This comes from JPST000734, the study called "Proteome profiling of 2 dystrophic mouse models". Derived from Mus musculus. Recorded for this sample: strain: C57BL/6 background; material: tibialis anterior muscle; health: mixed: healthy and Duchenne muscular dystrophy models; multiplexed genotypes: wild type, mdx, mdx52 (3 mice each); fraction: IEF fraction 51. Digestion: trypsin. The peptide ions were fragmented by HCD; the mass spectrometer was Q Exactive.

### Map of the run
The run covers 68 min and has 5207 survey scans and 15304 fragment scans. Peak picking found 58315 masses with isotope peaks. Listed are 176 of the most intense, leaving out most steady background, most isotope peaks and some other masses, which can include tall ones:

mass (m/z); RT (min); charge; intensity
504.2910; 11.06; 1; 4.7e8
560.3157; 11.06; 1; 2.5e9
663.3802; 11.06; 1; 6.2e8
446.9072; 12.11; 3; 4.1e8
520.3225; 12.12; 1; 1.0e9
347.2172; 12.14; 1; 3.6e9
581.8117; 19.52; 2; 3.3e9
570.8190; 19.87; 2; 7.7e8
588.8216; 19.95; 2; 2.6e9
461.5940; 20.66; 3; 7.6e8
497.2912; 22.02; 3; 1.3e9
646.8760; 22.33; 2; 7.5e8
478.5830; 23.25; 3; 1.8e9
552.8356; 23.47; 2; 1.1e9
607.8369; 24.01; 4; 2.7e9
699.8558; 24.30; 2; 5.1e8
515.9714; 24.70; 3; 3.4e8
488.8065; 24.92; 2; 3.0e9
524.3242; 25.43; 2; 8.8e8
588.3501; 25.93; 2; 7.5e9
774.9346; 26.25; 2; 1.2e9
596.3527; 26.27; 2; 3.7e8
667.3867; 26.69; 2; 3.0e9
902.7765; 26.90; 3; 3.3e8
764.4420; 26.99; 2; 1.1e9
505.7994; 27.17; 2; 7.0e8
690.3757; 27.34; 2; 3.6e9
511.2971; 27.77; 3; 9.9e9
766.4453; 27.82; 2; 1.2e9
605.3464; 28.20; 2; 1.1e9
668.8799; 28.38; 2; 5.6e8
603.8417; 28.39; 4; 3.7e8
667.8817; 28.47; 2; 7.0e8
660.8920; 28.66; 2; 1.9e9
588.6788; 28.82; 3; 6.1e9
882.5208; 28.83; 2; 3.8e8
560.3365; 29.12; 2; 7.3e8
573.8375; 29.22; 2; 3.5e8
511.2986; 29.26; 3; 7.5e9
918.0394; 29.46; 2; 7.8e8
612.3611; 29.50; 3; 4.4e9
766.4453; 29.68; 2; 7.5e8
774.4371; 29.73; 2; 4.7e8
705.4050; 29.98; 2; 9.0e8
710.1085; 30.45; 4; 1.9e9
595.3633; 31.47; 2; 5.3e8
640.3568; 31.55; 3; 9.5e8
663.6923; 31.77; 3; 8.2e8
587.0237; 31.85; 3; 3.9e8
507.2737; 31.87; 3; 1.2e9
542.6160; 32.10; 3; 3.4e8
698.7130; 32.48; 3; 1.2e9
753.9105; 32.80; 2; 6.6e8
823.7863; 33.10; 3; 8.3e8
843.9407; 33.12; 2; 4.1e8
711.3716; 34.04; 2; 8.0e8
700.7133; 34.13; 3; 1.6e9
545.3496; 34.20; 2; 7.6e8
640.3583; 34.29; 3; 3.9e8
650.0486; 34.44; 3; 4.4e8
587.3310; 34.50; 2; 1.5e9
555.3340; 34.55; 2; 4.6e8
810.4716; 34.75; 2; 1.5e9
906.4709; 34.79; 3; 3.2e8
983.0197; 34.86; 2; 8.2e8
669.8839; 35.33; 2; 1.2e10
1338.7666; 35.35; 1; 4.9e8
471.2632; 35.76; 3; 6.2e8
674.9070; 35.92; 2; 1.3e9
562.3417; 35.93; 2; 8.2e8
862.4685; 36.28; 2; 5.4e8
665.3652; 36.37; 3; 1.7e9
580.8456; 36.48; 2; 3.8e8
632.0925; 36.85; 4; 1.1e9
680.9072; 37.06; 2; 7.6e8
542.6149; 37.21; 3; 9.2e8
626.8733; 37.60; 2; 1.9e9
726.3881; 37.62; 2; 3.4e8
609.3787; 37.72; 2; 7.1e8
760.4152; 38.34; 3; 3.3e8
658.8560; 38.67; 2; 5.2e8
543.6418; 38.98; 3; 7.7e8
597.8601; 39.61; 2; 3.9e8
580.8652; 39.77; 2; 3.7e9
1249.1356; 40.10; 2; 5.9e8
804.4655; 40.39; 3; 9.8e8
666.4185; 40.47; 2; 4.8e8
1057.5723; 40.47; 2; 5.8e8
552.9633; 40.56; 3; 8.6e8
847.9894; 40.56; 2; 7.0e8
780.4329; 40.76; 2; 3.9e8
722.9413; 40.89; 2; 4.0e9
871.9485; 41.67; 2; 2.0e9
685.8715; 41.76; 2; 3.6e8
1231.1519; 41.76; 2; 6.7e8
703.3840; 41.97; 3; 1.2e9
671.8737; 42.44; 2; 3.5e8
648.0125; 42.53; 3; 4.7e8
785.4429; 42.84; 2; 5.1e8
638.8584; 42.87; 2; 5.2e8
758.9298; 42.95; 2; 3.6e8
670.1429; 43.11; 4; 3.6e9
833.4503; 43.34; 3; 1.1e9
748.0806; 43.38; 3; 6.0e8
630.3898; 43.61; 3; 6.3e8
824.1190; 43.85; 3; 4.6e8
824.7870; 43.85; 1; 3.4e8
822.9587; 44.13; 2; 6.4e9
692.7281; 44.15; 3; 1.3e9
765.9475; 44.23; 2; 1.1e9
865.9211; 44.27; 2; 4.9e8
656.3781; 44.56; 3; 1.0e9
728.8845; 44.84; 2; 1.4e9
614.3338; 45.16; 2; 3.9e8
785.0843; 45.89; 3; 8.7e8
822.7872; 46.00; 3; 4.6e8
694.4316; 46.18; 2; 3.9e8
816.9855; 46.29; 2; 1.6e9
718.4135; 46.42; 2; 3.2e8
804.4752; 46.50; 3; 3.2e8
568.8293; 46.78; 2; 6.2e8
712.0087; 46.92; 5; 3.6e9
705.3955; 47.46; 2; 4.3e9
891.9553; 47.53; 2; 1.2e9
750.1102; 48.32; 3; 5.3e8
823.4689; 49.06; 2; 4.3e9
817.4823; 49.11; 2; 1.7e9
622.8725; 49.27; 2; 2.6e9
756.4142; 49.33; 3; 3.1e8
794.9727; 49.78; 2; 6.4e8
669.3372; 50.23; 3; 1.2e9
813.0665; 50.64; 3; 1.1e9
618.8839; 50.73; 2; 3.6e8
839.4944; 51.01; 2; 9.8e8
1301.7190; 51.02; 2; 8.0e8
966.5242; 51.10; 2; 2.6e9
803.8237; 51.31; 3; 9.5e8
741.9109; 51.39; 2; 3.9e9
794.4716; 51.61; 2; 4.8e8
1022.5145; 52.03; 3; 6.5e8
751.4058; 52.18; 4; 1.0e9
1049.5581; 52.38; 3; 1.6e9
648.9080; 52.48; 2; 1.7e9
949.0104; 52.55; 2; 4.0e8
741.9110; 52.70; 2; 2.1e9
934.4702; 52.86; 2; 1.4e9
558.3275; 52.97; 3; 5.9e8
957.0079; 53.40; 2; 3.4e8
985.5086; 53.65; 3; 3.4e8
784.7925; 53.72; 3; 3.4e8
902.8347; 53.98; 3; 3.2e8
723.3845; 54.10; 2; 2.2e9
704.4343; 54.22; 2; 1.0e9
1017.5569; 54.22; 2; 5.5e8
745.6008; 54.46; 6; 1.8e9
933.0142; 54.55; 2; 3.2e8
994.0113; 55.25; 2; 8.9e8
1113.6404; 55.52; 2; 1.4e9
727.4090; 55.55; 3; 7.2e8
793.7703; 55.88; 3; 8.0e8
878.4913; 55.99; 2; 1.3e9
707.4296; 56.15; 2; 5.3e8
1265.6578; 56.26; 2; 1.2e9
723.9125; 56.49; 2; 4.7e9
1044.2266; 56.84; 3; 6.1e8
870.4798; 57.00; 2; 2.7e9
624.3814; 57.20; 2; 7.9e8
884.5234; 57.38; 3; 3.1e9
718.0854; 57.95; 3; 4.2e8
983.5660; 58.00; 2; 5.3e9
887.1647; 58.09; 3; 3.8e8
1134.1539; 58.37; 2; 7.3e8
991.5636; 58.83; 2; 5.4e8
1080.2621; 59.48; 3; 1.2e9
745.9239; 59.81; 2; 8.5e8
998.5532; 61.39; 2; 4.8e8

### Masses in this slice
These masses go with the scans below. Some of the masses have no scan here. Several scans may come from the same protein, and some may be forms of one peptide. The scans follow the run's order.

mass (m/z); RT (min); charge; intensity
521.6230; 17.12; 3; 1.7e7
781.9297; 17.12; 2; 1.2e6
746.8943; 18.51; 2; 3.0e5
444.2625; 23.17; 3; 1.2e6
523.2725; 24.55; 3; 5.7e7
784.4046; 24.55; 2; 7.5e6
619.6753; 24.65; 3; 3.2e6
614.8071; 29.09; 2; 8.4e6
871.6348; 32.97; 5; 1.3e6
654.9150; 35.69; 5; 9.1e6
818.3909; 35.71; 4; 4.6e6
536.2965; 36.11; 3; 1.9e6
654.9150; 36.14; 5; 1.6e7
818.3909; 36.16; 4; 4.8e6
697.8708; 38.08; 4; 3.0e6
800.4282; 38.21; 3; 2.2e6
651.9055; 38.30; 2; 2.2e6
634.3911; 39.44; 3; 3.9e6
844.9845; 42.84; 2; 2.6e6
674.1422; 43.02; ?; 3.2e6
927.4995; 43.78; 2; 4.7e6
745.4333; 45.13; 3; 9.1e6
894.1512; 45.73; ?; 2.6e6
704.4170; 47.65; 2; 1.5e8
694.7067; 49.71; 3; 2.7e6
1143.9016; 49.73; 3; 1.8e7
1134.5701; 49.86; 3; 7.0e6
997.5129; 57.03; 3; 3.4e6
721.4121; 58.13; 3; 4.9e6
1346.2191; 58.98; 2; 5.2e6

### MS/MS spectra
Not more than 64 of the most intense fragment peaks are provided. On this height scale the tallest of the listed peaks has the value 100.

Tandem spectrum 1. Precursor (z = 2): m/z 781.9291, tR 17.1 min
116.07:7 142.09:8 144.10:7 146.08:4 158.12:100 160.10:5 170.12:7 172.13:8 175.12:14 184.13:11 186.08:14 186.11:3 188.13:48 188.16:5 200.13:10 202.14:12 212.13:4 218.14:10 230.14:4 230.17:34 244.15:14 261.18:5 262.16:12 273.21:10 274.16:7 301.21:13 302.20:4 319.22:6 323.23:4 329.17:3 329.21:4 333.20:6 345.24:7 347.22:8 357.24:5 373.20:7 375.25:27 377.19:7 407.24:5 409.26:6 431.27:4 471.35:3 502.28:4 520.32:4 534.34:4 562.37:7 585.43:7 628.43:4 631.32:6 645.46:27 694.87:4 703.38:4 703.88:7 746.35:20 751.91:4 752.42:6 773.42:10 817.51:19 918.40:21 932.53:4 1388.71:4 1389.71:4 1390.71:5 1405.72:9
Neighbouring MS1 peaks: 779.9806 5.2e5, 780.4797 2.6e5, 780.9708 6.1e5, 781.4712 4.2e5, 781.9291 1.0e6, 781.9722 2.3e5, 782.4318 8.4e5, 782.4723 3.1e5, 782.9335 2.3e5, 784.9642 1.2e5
Assignments:
  175.12 y1
  230.17 tag ion
  273.21 a1
  301.21 b1
  409.26 y5(2+)
  502.28 b3
  628.43 y3-17
  631.32 b4
  645.46 y3
  694.87 b9(2+)
  746.35 b5
  773.42 prec-17(2+)
  817.51 y5
  918.40 b7
  932.53 y6
ID: [TMT6plex]-ASNEDGDIK[TMT6plex]R
Confidence: 0.99

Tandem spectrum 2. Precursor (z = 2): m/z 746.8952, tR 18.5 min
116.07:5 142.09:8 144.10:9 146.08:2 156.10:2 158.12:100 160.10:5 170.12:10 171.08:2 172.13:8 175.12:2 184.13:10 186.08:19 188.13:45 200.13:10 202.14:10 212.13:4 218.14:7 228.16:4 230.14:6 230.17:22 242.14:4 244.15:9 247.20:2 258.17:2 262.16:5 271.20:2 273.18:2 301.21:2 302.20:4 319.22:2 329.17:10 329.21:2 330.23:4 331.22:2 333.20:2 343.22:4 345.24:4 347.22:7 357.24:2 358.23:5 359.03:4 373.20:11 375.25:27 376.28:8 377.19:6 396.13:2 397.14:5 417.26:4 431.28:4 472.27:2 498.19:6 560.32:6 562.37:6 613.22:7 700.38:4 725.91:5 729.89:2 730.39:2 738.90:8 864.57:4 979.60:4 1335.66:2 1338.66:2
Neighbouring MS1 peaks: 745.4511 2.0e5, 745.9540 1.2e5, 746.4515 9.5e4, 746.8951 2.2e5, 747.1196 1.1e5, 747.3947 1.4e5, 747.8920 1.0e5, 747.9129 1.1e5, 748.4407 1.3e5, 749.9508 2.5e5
Assignments:
  230.17 tag ion
  330.23 a1
  358.23 b1
  376.28 y1
  472.27 b3
  700.38 b5
ID: [TMT6plex]-QGGVEEQC[Carbamidomethyl]K[TMT6plex]
Confidence: 0.90

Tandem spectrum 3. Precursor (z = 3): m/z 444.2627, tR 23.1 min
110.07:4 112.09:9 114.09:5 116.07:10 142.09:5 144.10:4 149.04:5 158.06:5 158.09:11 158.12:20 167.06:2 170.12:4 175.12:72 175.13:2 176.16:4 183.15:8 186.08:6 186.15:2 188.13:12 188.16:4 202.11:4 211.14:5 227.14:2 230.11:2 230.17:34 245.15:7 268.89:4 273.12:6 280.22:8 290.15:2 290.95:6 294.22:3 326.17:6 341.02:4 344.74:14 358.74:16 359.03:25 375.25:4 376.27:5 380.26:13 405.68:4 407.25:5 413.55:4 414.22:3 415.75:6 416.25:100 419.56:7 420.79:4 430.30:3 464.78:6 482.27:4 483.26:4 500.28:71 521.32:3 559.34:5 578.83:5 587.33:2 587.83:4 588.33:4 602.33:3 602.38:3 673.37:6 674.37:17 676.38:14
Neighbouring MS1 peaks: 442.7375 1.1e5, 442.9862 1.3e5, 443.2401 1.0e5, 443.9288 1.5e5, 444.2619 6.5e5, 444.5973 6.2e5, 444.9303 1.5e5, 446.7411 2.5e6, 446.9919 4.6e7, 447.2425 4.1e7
Assignments:
  112.09 imm R-17
  158.09 y1-17
  175.12 y1
  183.15 internal PL-28
  211.14 internal PL
  230.17 tag ion
  273.12 y2-17
  290.15 y2
  294.22 b1(2+)
  326.17 internal DPL
  358.74 b2(2+)
  407.25 b3-18(2+)
  416.25 b3(2+)
  464.78 b4(2+)
  482.27 y4-18
  483.26 y4-17
  500.28 y4
  521.32 b5(2+)
  578.83 b6(2+)
ID: [TMT6plex]-K[TMT6plex]EDPLDR
Confidence: 0.85
Also possible: something else [0.15]

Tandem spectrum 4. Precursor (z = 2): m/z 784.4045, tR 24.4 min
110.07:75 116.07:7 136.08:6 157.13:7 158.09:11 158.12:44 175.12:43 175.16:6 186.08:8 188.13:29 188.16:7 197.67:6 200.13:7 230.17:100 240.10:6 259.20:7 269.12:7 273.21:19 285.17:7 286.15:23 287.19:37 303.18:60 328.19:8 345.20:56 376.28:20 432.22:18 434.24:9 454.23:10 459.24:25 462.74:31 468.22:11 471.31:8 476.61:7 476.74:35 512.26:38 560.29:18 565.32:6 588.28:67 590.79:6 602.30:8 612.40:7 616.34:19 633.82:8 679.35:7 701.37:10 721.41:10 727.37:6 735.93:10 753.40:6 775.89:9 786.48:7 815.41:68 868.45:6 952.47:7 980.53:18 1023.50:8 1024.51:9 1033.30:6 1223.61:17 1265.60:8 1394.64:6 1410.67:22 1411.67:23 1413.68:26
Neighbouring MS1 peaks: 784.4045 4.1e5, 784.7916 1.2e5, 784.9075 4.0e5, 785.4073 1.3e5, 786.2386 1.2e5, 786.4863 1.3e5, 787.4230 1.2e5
Assignments:
  110.07 imm H
  158.09 y1-17
  175.12 y1
  230.17 tag ion
  285.17 y2-18
  286.15 y2-17
  303.18 y2
  345.20 b1
  432.22 y3
  459.24 b2
  468.22 b6-17(2+)
  476.74 b6(2+)
  512.26 b7(2+)
  560.29 a3
  588.28 b3
  616.34 y5
  701.37 b4
  753.40 y6
  775.89 prec-17(2+)
  815.41 b5
  952.47 b6
  980.53 y8
  1023.50 b7
  1024.51 b7 M+1
  1223.61 y10
ID: [TMT6plex]-DNELNHAIEQR
Confidence: 0.99

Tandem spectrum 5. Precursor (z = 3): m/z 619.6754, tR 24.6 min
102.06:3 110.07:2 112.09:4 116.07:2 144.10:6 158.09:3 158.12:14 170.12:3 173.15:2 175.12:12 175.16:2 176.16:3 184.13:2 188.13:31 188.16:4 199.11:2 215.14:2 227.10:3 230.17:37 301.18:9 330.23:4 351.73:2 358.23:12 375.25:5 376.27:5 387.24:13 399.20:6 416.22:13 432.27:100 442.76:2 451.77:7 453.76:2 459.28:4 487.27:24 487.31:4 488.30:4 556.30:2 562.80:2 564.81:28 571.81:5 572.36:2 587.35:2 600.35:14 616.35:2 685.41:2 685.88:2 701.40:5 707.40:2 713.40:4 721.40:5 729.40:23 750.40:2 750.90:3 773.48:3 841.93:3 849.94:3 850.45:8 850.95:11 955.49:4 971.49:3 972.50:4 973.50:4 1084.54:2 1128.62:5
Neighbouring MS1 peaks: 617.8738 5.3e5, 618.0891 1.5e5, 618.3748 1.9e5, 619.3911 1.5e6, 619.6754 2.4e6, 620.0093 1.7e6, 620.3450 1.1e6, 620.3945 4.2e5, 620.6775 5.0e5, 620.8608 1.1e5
Assignments:
  102.06 imm E
  112.09 imm R-17
  158.09 y1-17
  175.12 y1
  230.17 tag ion
  330.23 a1
  358.23 b1
  387.24 y5(2+)
  399.20 y4-17
  416.22 y4
  442.76 y6-18(2+)
  451.77 y6(2+)
  459.28 a2
  487.27 b2
  556.30 y8-17(2+)
  564.81 y8(2+)
  572.36 a3
  600.35 b3
  685.88 y10(2+)
  701.40 a4
  713.40 internal PEEK[TMT6plex]
  721.40 b8(2+)
  729.40 b4
  750.40 y11(2+)
  750.90 y11(2+) M+1
  773.48 y5
  955.49 b6
  1084.54 b7
  1128.62 y8
ID: [TMT6plex]-QELEPEEK[TMT6plex]PGSR
Confidence: 0.99

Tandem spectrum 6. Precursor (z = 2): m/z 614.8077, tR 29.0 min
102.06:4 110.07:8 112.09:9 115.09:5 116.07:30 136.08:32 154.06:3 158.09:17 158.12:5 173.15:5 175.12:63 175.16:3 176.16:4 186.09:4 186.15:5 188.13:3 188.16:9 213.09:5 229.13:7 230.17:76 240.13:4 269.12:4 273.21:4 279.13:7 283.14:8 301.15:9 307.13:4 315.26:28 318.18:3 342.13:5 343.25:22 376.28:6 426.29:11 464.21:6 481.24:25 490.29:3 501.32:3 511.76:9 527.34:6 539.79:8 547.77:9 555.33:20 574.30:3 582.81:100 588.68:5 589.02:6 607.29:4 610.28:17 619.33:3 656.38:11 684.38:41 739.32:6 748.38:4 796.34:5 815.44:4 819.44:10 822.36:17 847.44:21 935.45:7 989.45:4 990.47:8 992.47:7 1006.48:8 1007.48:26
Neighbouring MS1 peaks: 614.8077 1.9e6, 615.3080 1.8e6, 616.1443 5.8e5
Assignments:
  102.06 imm E
  112.09 imm R-17
  136.08 imm Y
  158.09 y1-17
  175.12 y1
  230.17 tag ion
  301.15 y2-17
  315.26 a1
  318.18 y2
  343.25 b1
  426.29 b2-64
  464.21 y3-17
  481.24 y3
  490.29 b2
  555.33 b3-64
  582.81 prec-64(2+)
  610.28 y4
  619.33 b3
  684.38 b4-64
  739.32 y5
  748.38 b4
  822.36 y6-64
  847.44 b5-64
ID: [TMT6plex]-LM[Oxidation]EEYE[Methyl]R
Confidence: 0.90

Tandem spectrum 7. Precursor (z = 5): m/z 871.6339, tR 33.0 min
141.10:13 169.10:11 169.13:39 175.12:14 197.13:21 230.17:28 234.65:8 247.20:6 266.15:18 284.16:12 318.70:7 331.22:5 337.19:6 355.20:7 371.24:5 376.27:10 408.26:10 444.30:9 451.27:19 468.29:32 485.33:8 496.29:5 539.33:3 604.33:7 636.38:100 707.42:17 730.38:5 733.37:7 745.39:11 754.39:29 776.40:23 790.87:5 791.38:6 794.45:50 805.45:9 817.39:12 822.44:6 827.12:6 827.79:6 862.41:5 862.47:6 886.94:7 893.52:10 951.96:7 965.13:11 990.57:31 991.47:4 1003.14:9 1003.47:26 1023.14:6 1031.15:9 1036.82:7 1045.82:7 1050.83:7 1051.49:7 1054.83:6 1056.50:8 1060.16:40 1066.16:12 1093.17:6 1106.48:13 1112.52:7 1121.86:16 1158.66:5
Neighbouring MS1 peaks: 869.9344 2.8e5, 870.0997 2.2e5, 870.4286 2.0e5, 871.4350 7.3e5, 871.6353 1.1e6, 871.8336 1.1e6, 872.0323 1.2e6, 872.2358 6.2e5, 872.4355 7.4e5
Assignments:
  141.10 internal PA-28
  169.10 internal PA
  169.13 internal PV-28
  175.12 y1
  197.13 internal PV
  230.17 tag ion
  234.65 y4(2+)
  266.15 internal PAP
  284.16 internal PVS
  318.70 y6(2+)
  331.22 b1
  337.19 internal APAP
  355.20 internal APVS
  371.24 y3
  444.30 b2
  451.27 y4-17
  468.29 y4
  539.33 y5
  604.33 b3
  636.38 y6
  707.42 y7
  733.37 b4
  794.45 y8
  862.41 b5
  893.52 y9
  990.57 y10
  1003.14 b25(3+)
  1003.47 b25(3+) M+1
  1036.82 b26(3+)
  1106.48 b7
  1121.86 b29(3+)
  1158.66 y12
ID: [TMT6plex]-TLC[Carbamidomethyl]EEEDEGHIRPQQAAARPSSAEDTSPAPVSAPAPPVR at M+1
Confidence: 0.98

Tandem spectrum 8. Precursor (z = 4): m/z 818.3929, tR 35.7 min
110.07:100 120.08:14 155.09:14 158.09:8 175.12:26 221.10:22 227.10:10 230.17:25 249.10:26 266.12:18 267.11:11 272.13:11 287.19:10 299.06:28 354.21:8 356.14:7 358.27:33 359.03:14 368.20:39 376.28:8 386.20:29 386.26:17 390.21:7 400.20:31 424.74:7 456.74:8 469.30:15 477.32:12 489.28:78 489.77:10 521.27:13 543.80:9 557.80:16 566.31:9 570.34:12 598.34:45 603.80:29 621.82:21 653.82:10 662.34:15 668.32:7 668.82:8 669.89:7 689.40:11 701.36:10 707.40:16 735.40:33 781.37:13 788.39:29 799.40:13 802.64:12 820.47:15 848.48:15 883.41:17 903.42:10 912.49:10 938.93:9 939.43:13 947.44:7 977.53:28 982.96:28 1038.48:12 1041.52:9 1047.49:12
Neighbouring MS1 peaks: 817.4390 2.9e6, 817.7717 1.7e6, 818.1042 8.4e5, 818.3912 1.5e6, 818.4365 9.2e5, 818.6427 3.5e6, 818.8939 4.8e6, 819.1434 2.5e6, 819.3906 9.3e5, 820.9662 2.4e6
Assignments:
  110.07 imm H
  120.08 imm F
  158.09 y1-17
  175.12 y1
  227.10 internal PE
  230.17 tag ion
  249.10 internal EH-18
  266.12 internal HQ
  267.11 internal EH
  272.13 y2-17
  287.19 b1
  356.14 internal PEE
  358.27 a2
  386.26 b2
  390.21 y3
  400.20 b5(2+)
  456.74 b6(2+)
  469.30 b3-64
  489.28 y4
  521.27 b7(2+)
  598.34 b4-64
  603.80 y10(2+)
  653.82 b9(2+)
  662.34 b4
  668.32 y11(2+)
  668.82 y11(2+) M+1
  701.36 y6
  735.40 b5-64
  781.37 y13(2+)
  788.39 y7
  799.40 b5
  848.48 b6-64
  883.41 y15(2+)
  903.42 y8
  912.49 b6
  938.93 y16-17(2+)
  939.43 y16-17(2+) M+1
  947.44 y16(2+)
  977.53 b7-64
  982.96 y17(2+)
  1038.48 y18-17(2+)
  1041.52 b7
ID: [TMT6plex]-GVM[Oxidation]EHLEHQAQGFPEEFRDSPDVTNR
Confidence: 0.99

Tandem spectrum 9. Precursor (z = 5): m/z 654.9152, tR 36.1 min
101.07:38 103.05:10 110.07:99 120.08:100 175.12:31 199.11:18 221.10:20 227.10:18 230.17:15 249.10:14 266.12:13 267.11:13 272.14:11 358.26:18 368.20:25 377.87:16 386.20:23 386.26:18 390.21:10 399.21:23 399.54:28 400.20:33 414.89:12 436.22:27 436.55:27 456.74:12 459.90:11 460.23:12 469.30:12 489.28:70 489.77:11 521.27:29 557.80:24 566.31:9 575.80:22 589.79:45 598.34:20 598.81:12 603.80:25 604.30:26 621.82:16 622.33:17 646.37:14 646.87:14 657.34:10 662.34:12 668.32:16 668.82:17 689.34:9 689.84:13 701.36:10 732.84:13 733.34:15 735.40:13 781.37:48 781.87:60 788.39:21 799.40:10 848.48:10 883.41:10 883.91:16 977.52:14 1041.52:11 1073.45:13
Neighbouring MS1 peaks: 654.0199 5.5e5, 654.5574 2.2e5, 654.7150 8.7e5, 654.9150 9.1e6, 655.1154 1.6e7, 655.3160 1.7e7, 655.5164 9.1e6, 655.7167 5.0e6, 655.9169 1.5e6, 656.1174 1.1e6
The same neutral mass as scan 8, in a different charge state and at about the same time. Recurring here: scan 8's y3, y4, y6, y7, y10(2+), y11(2+), y13(2+) and y15(2+).
Assignments:
  101.07 imm Q
  110.07 imm H
  120.08 imm F
  175.12 y1
  199.11 internal PE-28
  227.10 internal PE
  230.17 tag ion
  249.10 internal EH-18
  266.12 internal HQ
  267.11 internal EH
  272.14 y2-17
  358.26 a2
  386.26 b2
  390.21 y3
  400.20 b5(2+)
  436.22 b9(3+)
  436.55 b9(3+) M+1
  456.74 b6(2+)
  459.90 b10(3+)
  460.23 b10(3+) M+1
  469.30 b3-64
  489.28 y4
  521.27 b7(2+)
  589.79 b8(2+)
  598.34 b4-64
  603.80 y10(2+)
  604.30 y10(2+) M+1
  662.34 b4
  668.32 y11(2+)
  668.82 y11(2+) M+1
  689.34 b10(2+)
  689.84 b10(2+) M+1
  701.36 y6
  732.84 y12(2+)
  733.34 y12(2+) M+1
  735.40 b5-64
  781.37 y13(2+)
  781.87 y13(2+) M+1
  788.39 y7
  799.40 b5
  848.48 b6-64
  883.41 y15(2+)
  883.91 y15(2+) M+1
  977.52 b7-64
  1041.52 b7
ID: [TMT6plex]-GVM[Oxidation]EHLEHQAQGFPEEFRDSPDVTNR
Confidence: 0.99

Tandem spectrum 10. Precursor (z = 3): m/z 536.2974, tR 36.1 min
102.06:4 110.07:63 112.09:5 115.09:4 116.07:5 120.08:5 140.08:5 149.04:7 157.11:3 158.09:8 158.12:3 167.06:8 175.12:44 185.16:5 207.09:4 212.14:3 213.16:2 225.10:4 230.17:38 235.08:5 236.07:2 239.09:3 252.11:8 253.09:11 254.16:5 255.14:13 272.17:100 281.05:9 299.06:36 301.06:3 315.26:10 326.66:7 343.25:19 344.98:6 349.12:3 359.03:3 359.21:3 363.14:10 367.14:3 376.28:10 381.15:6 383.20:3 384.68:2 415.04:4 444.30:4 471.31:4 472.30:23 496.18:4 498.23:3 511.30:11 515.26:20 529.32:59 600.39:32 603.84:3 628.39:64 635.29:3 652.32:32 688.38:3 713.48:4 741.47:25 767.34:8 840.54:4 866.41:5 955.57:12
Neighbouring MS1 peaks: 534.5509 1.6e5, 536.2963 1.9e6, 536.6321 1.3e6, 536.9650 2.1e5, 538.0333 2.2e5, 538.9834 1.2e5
Assignments:
  102.06 imm E
  110.07 imm H
  112.09 imm R-17
  157.11 y1-18
  158.09 y1-17
  175.12 y1
  185.16 internal VL-28
  213.16 internal VL
  225.10 internal N[Deamidated]H-28
  230.17 tag ion
  252.11 internal HN
  253.09 internal N[Deamidated]H
  254.16 y2-18
  255.14 y2-17
  272.17 y2
  315.26 a1
  326.66 y5(2+)
  343.25 b1
  363.14 internal HNE-18
  367.14 internal N[Deamidated]HN
  381.15 internal HNE
  383.20 y3-18
  444.30 a2
  472.30 b2
  496.18 internal N[Deamidated]HNE
  498.23 y4-17
  515.26 y4
  529.32 b3
  600.39 a4
  603.84 b9(2+)
  628.39 b4
  635.29 y5-17
  652.32 y5
  713.48 a5
  741.47 b5
  767.34 y6
  840.54 b6
  866.41 y7
  955.57 b7
ID: [TMT6plex]-LEGVLVN[Deamidated]HNEPR
Confidence: 0.99

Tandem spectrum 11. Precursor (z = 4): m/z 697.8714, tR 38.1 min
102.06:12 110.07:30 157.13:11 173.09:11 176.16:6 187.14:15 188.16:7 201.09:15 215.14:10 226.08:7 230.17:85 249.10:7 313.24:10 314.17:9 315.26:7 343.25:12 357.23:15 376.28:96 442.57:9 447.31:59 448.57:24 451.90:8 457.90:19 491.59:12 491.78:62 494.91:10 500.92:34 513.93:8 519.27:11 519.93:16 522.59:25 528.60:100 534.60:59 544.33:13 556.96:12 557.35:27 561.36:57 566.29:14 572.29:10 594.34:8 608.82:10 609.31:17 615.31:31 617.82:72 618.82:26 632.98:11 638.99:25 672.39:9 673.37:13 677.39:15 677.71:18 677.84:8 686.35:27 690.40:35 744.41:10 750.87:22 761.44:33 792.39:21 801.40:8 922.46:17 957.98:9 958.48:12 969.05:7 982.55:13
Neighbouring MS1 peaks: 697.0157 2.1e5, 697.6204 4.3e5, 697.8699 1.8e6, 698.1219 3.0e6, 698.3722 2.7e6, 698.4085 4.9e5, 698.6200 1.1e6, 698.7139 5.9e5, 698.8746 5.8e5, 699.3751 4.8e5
Assignments:
  102.06 imm E
  110.07 imm H
  173.09 internal EA-28
  187.14 internal TL-28
  201.09 internal EA
  215.14 internal TL
  230.17 tag ion
  314.17 internal LEA
  315.26 a1
  343.25 b1
  357.23 b4(2+)
  376.28 y1
  447.31 y2
  457.90 b10(3+)
  491.78 b7(2+)
  500.92 b11(3+)
  534.60 b12(3+)
  544.33 y3-17
  557.35 b3
  561.36 y3
  572.29 b13(3+)
  608.82 b9-18(2+)
  609.31 b9-17(2+)
  615.31 b14(3+)
  617.82 b9(2+)
  638.99 b15(3+)
  672.39 y4-18
  673.37 y4-17
  677.84 b10-17(2+)
  686.35 b10(2+)
  690.40 y4
  744.41 y5-17
  750.87 b11(2+)
  761.44 y5
  792.39 b12-18(2+)
  801.40 b12(2+)
  922.46 b14(2+)
  957.98 b15(2+)
  958.48 b15(2+) M+1
  982.55 b7
ID: [TMT6plex]-IVDRPGDHDHETLEAIAENAK[TMT6plex]
Confidence: 0.99

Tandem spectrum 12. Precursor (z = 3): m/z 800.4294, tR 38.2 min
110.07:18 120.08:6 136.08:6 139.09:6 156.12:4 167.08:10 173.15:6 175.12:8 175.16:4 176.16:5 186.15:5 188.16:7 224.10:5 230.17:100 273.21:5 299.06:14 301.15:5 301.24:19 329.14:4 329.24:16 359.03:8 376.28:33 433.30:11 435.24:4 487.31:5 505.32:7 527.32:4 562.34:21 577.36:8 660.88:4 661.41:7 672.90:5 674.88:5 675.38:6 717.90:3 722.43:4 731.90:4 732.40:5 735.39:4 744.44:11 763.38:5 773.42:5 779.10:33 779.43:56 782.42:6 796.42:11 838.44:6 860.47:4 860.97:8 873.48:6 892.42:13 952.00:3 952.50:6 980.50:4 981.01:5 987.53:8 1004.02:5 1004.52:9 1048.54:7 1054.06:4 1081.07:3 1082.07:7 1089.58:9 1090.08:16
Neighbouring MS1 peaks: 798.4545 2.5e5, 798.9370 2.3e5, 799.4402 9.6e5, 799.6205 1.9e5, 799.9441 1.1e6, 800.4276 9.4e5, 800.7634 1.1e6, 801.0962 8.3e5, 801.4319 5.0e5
Assignments:
  230.17 tag ion
  301.24 a1
  329.24 b1
  376.28 y1
  487.31 y2-18
  505.32 y2
  562.34 y3
  661.41 y4
  674.88 b7(2+)
  675.38 b7(2+) M+1
  731.90 b8(2+)
  732.40 b8(2+) M+1
  735.39 a4
  744.44 y5-64
  763.38 b4
  779.10 prec-64(3+)
  779.43 prec-64(3+) M+1
  796.42 b9(2+)
  873.48 y6-64
  892.42 b5
  987.53 y7-64
ID: [TMT6plex]-VSW[Dioxidation]EEVK[TMT6plex]NEM[Oxidation]VGEK[TMT6plex]
Confidence: 0.85
Also possible: something else [0.15]

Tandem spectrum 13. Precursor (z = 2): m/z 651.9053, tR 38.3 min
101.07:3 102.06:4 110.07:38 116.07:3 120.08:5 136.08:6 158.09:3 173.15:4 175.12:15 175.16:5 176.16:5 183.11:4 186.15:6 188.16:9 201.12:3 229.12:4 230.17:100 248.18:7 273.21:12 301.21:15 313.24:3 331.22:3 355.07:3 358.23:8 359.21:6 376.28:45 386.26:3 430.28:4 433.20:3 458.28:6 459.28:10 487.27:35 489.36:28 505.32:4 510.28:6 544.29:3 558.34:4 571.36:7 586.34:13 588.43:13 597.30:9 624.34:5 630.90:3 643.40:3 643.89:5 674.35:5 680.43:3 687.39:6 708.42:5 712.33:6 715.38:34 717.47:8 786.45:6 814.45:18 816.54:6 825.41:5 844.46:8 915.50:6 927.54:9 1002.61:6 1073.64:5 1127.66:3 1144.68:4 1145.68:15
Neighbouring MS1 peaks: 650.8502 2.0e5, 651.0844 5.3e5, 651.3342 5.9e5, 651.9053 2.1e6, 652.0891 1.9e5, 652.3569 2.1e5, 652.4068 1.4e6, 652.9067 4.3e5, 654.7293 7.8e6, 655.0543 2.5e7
Assignments:
  102.06 imm E
  201.12 internal EV-28
  229.12 internal EV
  230.17 tag ion
  273.21 a1
  301.21 b1
  358.23 b2
  376.28 y1
  459.28 a3
  487.27 b3
  489.36 y2
  558.34 a4
  586.34 b4
  588.43 y3
  643.40 prec-17(2+)
  687.39 a5
  715.38 b5
  717.47 y4
  786.45 a6
  814.45 b6
  816.54 y5
  927.54 b7
  1002.61 y7
ID: [TMT6plex]-AGEVEVLK[TMT6plex]
Confidence: 0.99

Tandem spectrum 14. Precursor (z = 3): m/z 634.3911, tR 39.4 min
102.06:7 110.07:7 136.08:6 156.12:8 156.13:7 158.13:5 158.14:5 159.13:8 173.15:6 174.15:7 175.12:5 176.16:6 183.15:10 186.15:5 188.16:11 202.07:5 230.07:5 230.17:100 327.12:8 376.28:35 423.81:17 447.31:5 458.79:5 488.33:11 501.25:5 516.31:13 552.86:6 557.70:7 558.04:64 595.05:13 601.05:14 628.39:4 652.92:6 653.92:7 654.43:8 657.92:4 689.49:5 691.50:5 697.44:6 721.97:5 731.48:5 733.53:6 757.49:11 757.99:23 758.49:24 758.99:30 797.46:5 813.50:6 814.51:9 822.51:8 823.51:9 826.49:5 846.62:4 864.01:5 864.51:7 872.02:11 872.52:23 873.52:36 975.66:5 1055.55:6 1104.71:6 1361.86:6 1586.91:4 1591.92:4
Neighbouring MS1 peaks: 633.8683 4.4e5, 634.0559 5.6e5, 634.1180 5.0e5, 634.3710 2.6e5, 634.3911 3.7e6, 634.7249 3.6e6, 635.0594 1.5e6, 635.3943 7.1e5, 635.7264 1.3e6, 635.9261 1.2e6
Assignments:
  102.06 imm E
  230.17 tag ion
  376.28 y1
  423.81 y3(2+)
  488.33 y4(2+)
  552.86 y5(2+)
  628.39 prec-18(3+)
  657.92 y7(2+)
  733.53 y2
  797.46 b6
  846.62 y3
  975.66 y4
  1055.55 b8
  1104.71 y5
ID: [Acetyl]-QLFRPIEELK[TMT6plex]K[TMT6plex]
Confidence: 0.99

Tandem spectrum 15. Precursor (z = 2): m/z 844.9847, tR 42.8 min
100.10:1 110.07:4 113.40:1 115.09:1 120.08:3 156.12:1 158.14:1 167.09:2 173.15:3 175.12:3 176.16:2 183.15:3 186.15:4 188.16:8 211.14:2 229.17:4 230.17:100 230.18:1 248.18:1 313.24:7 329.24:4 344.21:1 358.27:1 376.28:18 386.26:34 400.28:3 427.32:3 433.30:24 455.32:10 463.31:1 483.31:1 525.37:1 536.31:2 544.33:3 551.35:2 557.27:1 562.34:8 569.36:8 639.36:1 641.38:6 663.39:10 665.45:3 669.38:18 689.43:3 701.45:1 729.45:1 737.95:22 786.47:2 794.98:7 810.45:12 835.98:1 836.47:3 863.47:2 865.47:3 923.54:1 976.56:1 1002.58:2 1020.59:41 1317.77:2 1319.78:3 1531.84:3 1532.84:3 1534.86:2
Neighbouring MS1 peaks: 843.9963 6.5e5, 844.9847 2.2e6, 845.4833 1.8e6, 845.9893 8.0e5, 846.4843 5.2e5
Assignments:
  120.08 imm F
  230.17 tag ion
  344.21 b1
  358.27 y1-18
  376.28 y1
  433.30 y2
  536.31 internal PK[Succinyl]PI
  544.33 y3-18
  562.34 y3
  641.38 a3
  663.39 y4
  669.38 b3
  810.45 y5
  835.98 prec-18(2+)
  836.47 prec-17(2+)
  923.54 y6
  1002.58 y7-18
  1020.59 y7
ID: [TMT6plex]-NPK[Succinyl]PIFTEGK[TMT6plex]
Confidence: 0.90

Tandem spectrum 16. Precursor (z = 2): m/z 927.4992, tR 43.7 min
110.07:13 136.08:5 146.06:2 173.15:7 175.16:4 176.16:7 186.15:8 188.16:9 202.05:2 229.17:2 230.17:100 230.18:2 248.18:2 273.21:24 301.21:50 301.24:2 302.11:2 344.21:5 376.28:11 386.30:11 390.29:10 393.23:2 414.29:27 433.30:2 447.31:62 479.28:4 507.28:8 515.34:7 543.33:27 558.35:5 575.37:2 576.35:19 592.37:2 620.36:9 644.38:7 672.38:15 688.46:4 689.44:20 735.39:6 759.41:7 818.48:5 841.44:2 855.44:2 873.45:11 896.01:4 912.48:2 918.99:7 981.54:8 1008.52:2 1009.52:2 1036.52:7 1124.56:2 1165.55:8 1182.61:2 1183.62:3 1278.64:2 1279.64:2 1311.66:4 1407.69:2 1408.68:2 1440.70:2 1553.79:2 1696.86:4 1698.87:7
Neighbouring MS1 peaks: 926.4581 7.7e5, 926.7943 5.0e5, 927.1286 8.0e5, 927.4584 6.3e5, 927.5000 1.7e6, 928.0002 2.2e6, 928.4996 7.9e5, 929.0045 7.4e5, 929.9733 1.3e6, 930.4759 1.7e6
Assignments: -
ID: no peptide assigned

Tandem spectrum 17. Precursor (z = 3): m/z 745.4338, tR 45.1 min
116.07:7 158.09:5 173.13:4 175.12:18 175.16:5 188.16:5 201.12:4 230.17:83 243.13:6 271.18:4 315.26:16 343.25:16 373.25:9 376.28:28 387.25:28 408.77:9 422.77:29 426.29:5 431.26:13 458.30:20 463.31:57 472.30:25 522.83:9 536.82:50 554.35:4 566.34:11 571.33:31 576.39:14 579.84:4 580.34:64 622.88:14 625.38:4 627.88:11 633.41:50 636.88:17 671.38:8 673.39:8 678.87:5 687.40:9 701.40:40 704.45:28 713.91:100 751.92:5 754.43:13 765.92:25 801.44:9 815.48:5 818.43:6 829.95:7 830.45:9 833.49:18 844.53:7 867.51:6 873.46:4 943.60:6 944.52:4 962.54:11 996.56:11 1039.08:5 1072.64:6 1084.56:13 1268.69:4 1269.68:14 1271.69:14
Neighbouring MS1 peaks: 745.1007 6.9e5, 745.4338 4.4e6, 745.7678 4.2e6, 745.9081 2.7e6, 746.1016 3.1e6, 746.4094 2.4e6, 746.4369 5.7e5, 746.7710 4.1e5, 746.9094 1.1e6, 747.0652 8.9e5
Assignments:
  173.13 internal SL-28
  201.12 internal SL
  230.17 tag ion
  243.13 internal LE
  376.28 y1
  387.25 b3(2+)
  422.77 b4(2+)
  463.31 y2
  472.30 b5(2+)
  536.82 b6(2+)
  571.33 b7-18(2+)
  576.39 y3
  580.34 b7(2+)
  627.88 b8-18(2+)
  633.41 y4
  636.88 b8(2+)
  701.40 b9(2+)
  704.45 y5
  765.92 b10(2+)
  801.44 b11(2+)
  815.48 y6-18
  829.95 b12(2+)
  830.45 b12(2+) M+1
  833.49 y6
  844.53 b4
  943.60 b5
  944.52 y7-18
  962.54 y7
  1072.64 b6
ID: [TMT6plex]-GK[TMT6plex]EAVESLEEAGLSK[TMT6plex]
Confidence: 0.99

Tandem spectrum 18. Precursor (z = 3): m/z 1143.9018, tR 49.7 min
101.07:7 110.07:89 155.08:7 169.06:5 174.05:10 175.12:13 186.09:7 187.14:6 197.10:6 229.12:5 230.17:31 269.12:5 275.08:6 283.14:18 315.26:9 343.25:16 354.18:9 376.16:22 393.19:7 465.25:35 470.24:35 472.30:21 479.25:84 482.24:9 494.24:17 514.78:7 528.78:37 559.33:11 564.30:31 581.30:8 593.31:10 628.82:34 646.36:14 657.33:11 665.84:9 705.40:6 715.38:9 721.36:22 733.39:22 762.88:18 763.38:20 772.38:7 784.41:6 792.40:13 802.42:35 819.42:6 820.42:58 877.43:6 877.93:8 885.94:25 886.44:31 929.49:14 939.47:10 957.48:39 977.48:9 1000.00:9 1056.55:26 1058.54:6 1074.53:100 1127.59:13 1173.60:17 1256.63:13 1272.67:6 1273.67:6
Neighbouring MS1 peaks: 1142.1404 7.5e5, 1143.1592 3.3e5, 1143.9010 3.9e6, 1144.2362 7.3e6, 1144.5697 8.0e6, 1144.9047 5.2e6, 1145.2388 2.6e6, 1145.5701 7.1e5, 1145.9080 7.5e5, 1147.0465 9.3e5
Assignments:
  101.07 imm Q
  110.07 imm H
  155.08 internal PG
  175.12 y1
  186.09 internal GQ
  229.12 internal LD
  230.17 tag ion
  275.08 internal NC[Carbamidomethyl]
  283.14 internal PGQ
  315.26 a1
  343.25 b1
  354.18 internal PGQA
  376.16 y2-17
  393.19 y2
  470.24 b7-18(2+)
  472.30 b2
  479.25 b7(2+)
  482.24 internal PGQAQ
  494.24 y3
  528.78 b8(2+)
  559.33 b3
  564.30 b9(2+)
  581.30 internal PGQAQV
  593.31 y4
  628.82 b10(2+)
  646.36 b4
  657.33 b11(2+)
  705.40 a5
  715.38 b5-18
  721.36 y5
  733.39 b5
  762.88 b13-18(2+)
  763.38 b13-18(2+) M+1
  792.40 y6
  802.42 b6-18
  819.42 b14-18(2+)
  820.42 b6
  877.43 b15-17(2+)
  877.93 b15-17(2+) M+1
  885.94 b15(2+)
  886.44 b15(2+) M+1
  929.49 a7
  939.47 b7-18
  957.48 b7
  977.48 y8
  1056.55 b8
  1074.53 y9
  1127.59 b9
  1173.60 y10
  1256.63 b10
  1272.67 y11
  1273.67 y11 M+1
ID: [TMT6plex]-IESSSSHVAEGQTLDLNC[Carbamidomethyl]VVPGQAQVTW[Dioxidation]R
Confidence: 0.90

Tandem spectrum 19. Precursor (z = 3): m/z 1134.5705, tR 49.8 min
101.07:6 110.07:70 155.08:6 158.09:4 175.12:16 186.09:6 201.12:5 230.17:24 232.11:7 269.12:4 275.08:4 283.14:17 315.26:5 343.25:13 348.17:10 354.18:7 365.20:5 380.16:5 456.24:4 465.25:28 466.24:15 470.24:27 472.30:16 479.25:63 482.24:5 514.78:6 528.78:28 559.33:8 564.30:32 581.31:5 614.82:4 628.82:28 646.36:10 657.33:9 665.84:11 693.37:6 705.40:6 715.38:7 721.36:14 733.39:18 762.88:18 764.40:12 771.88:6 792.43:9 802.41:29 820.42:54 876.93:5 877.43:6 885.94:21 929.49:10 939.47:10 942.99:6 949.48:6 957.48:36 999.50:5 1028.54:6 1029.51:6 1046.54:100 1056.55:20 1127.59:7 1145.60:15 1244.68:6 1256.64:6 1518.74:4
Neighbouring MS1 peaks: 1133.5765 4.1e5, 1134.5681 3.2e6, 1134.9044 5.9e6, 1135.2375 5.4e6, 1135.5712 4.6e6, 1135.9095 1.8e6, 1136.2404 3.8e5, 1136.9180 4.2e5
Relative to scan 18, the neutral mass is about 27.99 Da lighter. Recurring here: scan 18's b8(2+), b9, b9(2+), b10, b10(2+), b11(2+), b15(2+) and y1. Shifted by that mass: scan 18's y2 to 365.20, y3 to 466.24, y5 to 693.37, y6 to 764.40, y8 to 949.48.
Assignments:
  101.07 imm Q
  110.07 imm H
  155.08 internal PG
  158.09 y1-17
  175.12 y1
  186.09 internal GQ
  201.12 internal VT
  230.17 tag ion
  275.08 internal NC[Carbamidomethyl]
  283.14 internal PGQ
  315.26 a1
  343.25 b1
  348.17 y2-17
  354.18 internal PGQA
  365.20 y2
  456.24 internal LDLN
  466.24 y3
  470.24 b7-18(2+)
  472.30 b2
  479.25 b7(2+)
  482.24 internal PGQAQ
  528.78 b8(2+)
  559.33 b3
  564.30 b9(2+)
  581.31 internal PGQAQV
  628.82 b10(2+)
  646.36 b4
  657.33 b11(2+)
  693.37 y5
  705.40 a5
  715.38 b5-18
  721.36 b12(2+)
  733.39 b5
  762.88 b13-18(2+)
  764.40 y6
  771.88 b13(2+)
  792.43 a6
  802.41 b6-18
  820.42 b6
  876.93 b15-18(2+)
  877.43 b15-17(2+)
  885.94 b15(2+)
  929.49 a7
  939.47 b7-18
  949.48 y8
  957.48 b7
  999.50 b17(2+)
  1029.51 y9-17
  1046.54 y9
  1056.55 b8
  1127.59 b9
  1145.60 y10
  1244.68 y11
  1256.64 b10
  1518.74 y13
ID: [TMT6plex]-IESSSSHVAEGQTLDLNC[Carbamidomethyl]VVPGQAQVTW[Trp->Kynurenin]R
Confidence: 0.90

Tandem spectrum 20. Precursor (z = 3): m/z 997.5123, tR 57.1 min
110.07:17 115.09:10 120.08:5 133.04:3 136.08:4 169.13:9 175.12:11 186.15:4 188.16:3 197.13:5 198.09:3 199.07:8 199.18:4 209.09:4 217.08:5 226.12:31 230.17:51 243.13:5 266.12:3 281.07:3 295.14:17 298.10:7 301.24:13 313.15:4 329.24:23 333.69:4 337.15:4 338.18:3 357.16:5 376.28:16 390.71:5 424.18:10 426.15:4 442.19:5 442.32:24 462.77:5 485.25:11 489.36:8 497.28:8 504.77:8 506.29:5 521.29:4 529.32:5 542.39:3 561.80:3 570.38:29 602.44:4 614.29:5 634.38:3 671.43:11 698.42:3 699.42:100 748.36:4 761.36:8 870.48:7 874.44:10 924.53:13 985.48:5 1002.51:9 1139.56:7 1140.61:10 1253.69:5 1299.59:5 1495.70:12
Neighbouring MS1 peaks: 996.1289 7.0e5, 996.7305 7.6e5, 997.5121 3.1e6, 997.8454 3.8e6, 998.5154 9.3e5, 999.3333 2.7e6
Assignments:
  110.07 imm H
  120.08 imm F
  133.04 imm C(cam)
  136.08 imm Y
  169.13 internal PV-28
  175.12 y1
  197.13 internal PV
  199.07 internal SE-18
  217.08 internal SE
  226.12 internal PQ
  230.17 tag ion
  243.13 internal EL
  266.12 internal HQ
  295.14 internal PQS-18
  298.10 internal C[Carbamidomethyl]H
  301.24 a1
  313.15 internal PQS
  329.24 b1
  338.18 y2
  357.16 internal PVC[Carbamidomethyl]
  426.15 internal C[Carbamidomethyl]HQ
  442.19 internal EPQS
  442.32 b2
  485.25 y3
  542.39 a3
  570.38 b3
  614.29 y4
  671.43 a4
  699.42 b4
  748.36 y11(2+)
  761.36 y5
  874.44 y6
  924.53 b6
  985.48 y7-17
  1002.51 y7
  1139.56 y8
  1140.61 b8
  1253.69 b9
  1299.59 y9
  1495.70 y11
ID: [TMT6plex]-VIQEPQSELLEPVC[Carbamidomethyl]HQLFEFYR
Confidence: 0.99

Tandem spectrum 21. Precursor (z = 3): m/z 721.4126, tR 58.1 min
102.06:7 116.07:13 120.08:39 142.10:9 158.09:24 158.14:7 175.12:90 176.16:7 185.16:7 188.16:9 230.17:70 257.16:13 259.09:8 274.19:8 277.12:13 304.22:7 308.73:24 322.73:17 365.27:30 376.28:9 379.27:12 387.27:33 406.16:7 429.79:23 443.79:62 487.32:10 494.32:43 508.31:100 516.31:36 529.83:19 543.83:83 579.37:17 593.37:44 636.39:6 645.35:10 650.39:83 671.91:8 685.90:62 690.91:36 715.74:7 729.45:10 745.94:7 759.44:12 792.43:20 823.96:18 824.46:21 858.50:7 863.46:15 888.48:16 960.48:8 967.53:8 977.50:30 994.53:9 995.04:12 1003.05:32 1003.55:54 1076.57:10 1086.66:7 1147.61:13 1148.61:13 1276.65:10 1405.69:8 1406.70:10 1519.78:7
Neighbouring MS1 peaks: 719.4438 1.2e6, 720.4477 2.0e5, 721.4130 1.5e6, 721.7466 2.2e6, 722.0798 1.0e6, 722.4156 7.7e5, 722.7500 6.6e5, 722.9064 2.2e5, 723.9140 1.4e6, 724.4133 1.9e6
Assignments:
  102.06 imm E
  120.08 imm F
  158.09 y1-17
  175.12 y1
  230.17 tag ion
  257.16 y2-17
  259.09 internal EE
  274.19 y2
  277.12 internal FE
  322.73 b2(2+)
  379.27 b3(2+)
  387.27 y3
  406.16 internal FEE
  443.79 b4(2+)
  508.31 b5(2+)
  516.31 y4
  543.83 b6(2+)
  593.37 b7(2+)
  645.35 y5
  650.39 b8(2+)
  685.90 b9(2+)
  715.74 prec-17(3+)
  759.44 b10(2+)
  792.43 y6
  823.96 b11(2+)
  824.46 b11(2+) M+1
  863.46 y7
  888.48 b12(2+)
  960.48 y8-17
  977.50 y8
  1076.57 y9
  1086.66 b6
  1147.61 y10
  1148.61 y10 M+1
  1276.65 y11
  1405.69 y12
  1406.70 y12 M+1
ID: [TMT6plex]-GK[TMT6plex]IEEAVNAFEELVR
Confidence: 0.99

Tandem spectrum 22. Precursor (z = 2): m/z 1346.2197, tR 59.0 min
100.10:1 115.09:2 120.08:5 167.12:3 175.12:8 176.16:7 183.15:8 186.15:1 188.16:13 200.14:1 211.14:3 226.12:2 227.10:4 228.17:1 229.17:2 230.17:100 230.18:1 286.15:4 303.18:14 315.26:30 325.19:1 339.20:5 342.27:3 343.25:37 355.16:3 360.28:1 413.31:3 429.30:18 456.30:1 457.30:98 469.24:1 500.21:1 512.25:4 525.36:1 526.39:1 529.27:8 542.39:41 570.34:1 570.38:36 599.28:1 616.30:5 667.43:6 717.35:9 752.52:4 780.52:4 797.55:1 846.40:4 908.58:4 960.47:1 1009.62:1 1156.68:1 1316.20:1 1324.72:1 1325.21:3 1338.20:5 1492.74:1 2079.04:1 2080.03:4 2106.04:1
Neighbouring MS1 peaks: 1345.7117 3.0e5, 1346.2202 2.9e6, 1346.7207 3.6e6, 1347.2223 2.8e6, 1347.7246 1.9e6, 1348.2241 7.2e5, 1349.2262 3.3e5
Assignments:
  120.08 imm F
  175.12 y1
  183.15 internal LP-28
  211.14 internal LP
  227.10 internal PE
  230.17 tag ion
  286.15 y2-17
  303.18 y2
  315.26 a1
  325.19 internal NLP
  339.20 internal PIQ
  343.25 b1
  355.16 internal PEQ
  429.30 a2
  457.30 b2
  512.25 y4-17
  529.27 y4
  542.39 a3
  570.38 b3
  599.28 y5-17
  616.30 y5
  667.43 b4
  717.35 y6
  752.52 a5
  780.52 b5
  846.40 y7
  908.58 b6
  1009.62 b7
  1156.68 b8
ID: [TMT6plex]-INLPIQTFSALN[Deamidated]FRETSPEQR
Confidence: 0.75
Also possible: [TMT6plex]-INLPIQTFSALNFRETSPEQR at M+1 [0.15]

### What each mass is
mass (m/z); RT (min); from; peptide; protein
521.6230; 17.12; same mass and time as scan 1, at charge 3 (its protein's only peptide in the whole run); [TMT6plex]-ASNEDGDIK[TMT6plex]R; Uba2 (rests on one peptide)
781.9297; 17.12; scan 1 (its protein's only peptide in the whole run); [TMT6plex]-ASNEDGDIK[TMT6plex]R; Uba2 (rests on one peptide)
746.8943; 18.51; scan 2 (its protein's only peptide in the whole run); [TMT6plex]-QGGVEEQC[Carbamidomethyl]K[TMT6plex]; Dock9 (rests on one peptide)
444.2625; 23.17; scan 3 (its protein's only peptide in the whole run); [TMT6plex]-K[TMT6plex]EDPLDR; Arhgap21 (rests on one peptide)
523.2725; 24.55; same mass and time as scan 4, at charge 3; [TMT6plex]-DNELNHAIEQR; Mypn
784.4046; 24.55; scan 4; [TMT6plex]-DNELNHAIEQR; Mypn
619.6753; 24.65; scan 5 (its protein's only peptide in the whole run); [TMT6plex]-QELEPEEK[TMT6plex]PGSR; Akap9 (rests on one peptide)
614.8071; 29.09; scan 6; [TMT6plex]-LM[Oxidation]EEYE[Methyl]R; Actn2
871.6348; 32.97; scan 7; [TMT6plex]-TLC[Carbamidomethyl]EEEDEGHIRPQQAAARPSSAEDTSPAPVSAPAPPVR at M+1; Ehbp1l1
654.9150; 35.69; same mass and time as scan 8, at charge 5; [TMT6plex]-GVM[Oxidation]EHLEHQAQGFPEEFRDSPDVTNR; Sptb
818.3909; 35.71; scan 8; [TMT6plex]-GVM[Oxidation]EHLEHQAQGFPEEFRDSPDVTNR; Sptb
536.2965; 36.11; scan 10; [TMT6plex]-LEGVLVN[Deamidated]HNEPR; Mypn
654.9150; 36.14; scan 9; [TMT6plex]-GVM[Oxidation]EHLEHQAQGFPEEFRDSPDVTNR; Sptb
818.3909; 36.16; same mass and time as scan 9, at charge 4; [TMT6plex]-GVM[Oxidation]EHLEHQAQGFPEEFRDSPDVTNR; Sptb
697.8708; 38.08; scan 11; [TMT6plex]-IVDRPGDHDHETLEAIAENAK[TMT6plex]; Trnt1
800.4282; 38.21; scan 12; [TMT6plex]-VSW[Dioxidation]EEVK[TMT6plex]NEM[Oxidation]VGEK[TMT6plex]; Hars1
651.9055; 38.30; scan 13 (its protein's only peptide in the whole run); [TMT6plex]-AGEVEVLK[TMT6plex]; Ankzf1 (rests on one peptide)
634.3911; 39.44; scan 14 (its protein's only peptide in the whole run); [Acetyl]-QLFRPIEELK[TMT6plex]K[TMT6plex]; Sil1 (rests on one peptide)
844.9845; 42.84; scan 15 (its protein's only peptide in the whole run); [TMT6plex]-NPK[Succinyl]PIFTEGK[TMT6plex]; Pdpr (rests on one peptide)
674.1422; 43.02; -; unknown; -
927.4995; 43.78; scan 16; unknown; -
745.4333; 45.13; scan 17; [TMT6plex]-GK[TMT6plex]EAVESLEEAGLSK[TMT6plex]; Ehbp1l1
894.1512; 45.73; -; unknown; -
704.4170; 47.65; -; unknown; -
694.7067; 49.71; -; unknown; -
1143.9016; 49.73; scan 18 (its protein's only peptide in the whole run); [TMT6plex]-IESSSSHVAEGQTLDLNC[Carbamidomethyl]VVPGQAQVTW[Dioxidation]R; a variant or close relative of Hspg2 (rests on one peptide)
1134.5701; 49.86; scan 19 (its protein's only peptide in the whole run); [TMT6plex]-IESSSSHVAEGQTLDLNC[Carbamidomethyl]VVPGQAQVTW[Trp->Kynurenin]R; a variant or close relative of Hspg2 (rests on one peptide)
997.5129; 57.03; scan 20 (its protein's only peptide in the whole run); [TMT6plex]-VIQEPQSELLEPVC[Carbamidomethyl]HQLFEFYR; Hycc1 (rests on one peptide)
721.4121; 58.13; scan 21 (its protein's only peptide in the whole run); [TMT6plex]-GK[TMT6plex]IEEAVNAFEELVR; Asph (rests on one peptide)
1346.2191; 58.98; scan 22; [TMT6plex]-INLPIQTFSALN[Deamidated]FRETSPEQR (uncertain); Des

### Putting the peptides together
- Scans 4 and 10: 2 peptides of Myopalladin (Mypn, Q5DTJ9). These scans cover residues 219-229 and 575-586 of its 1315 residues.
- Scans 7 and 17: 2 peptides of EH domain binding protein 1-like 1 (Ehbp1l1, E9QP49). These scans cover residues 219-257 and 1157-1171 of its 1718 residues.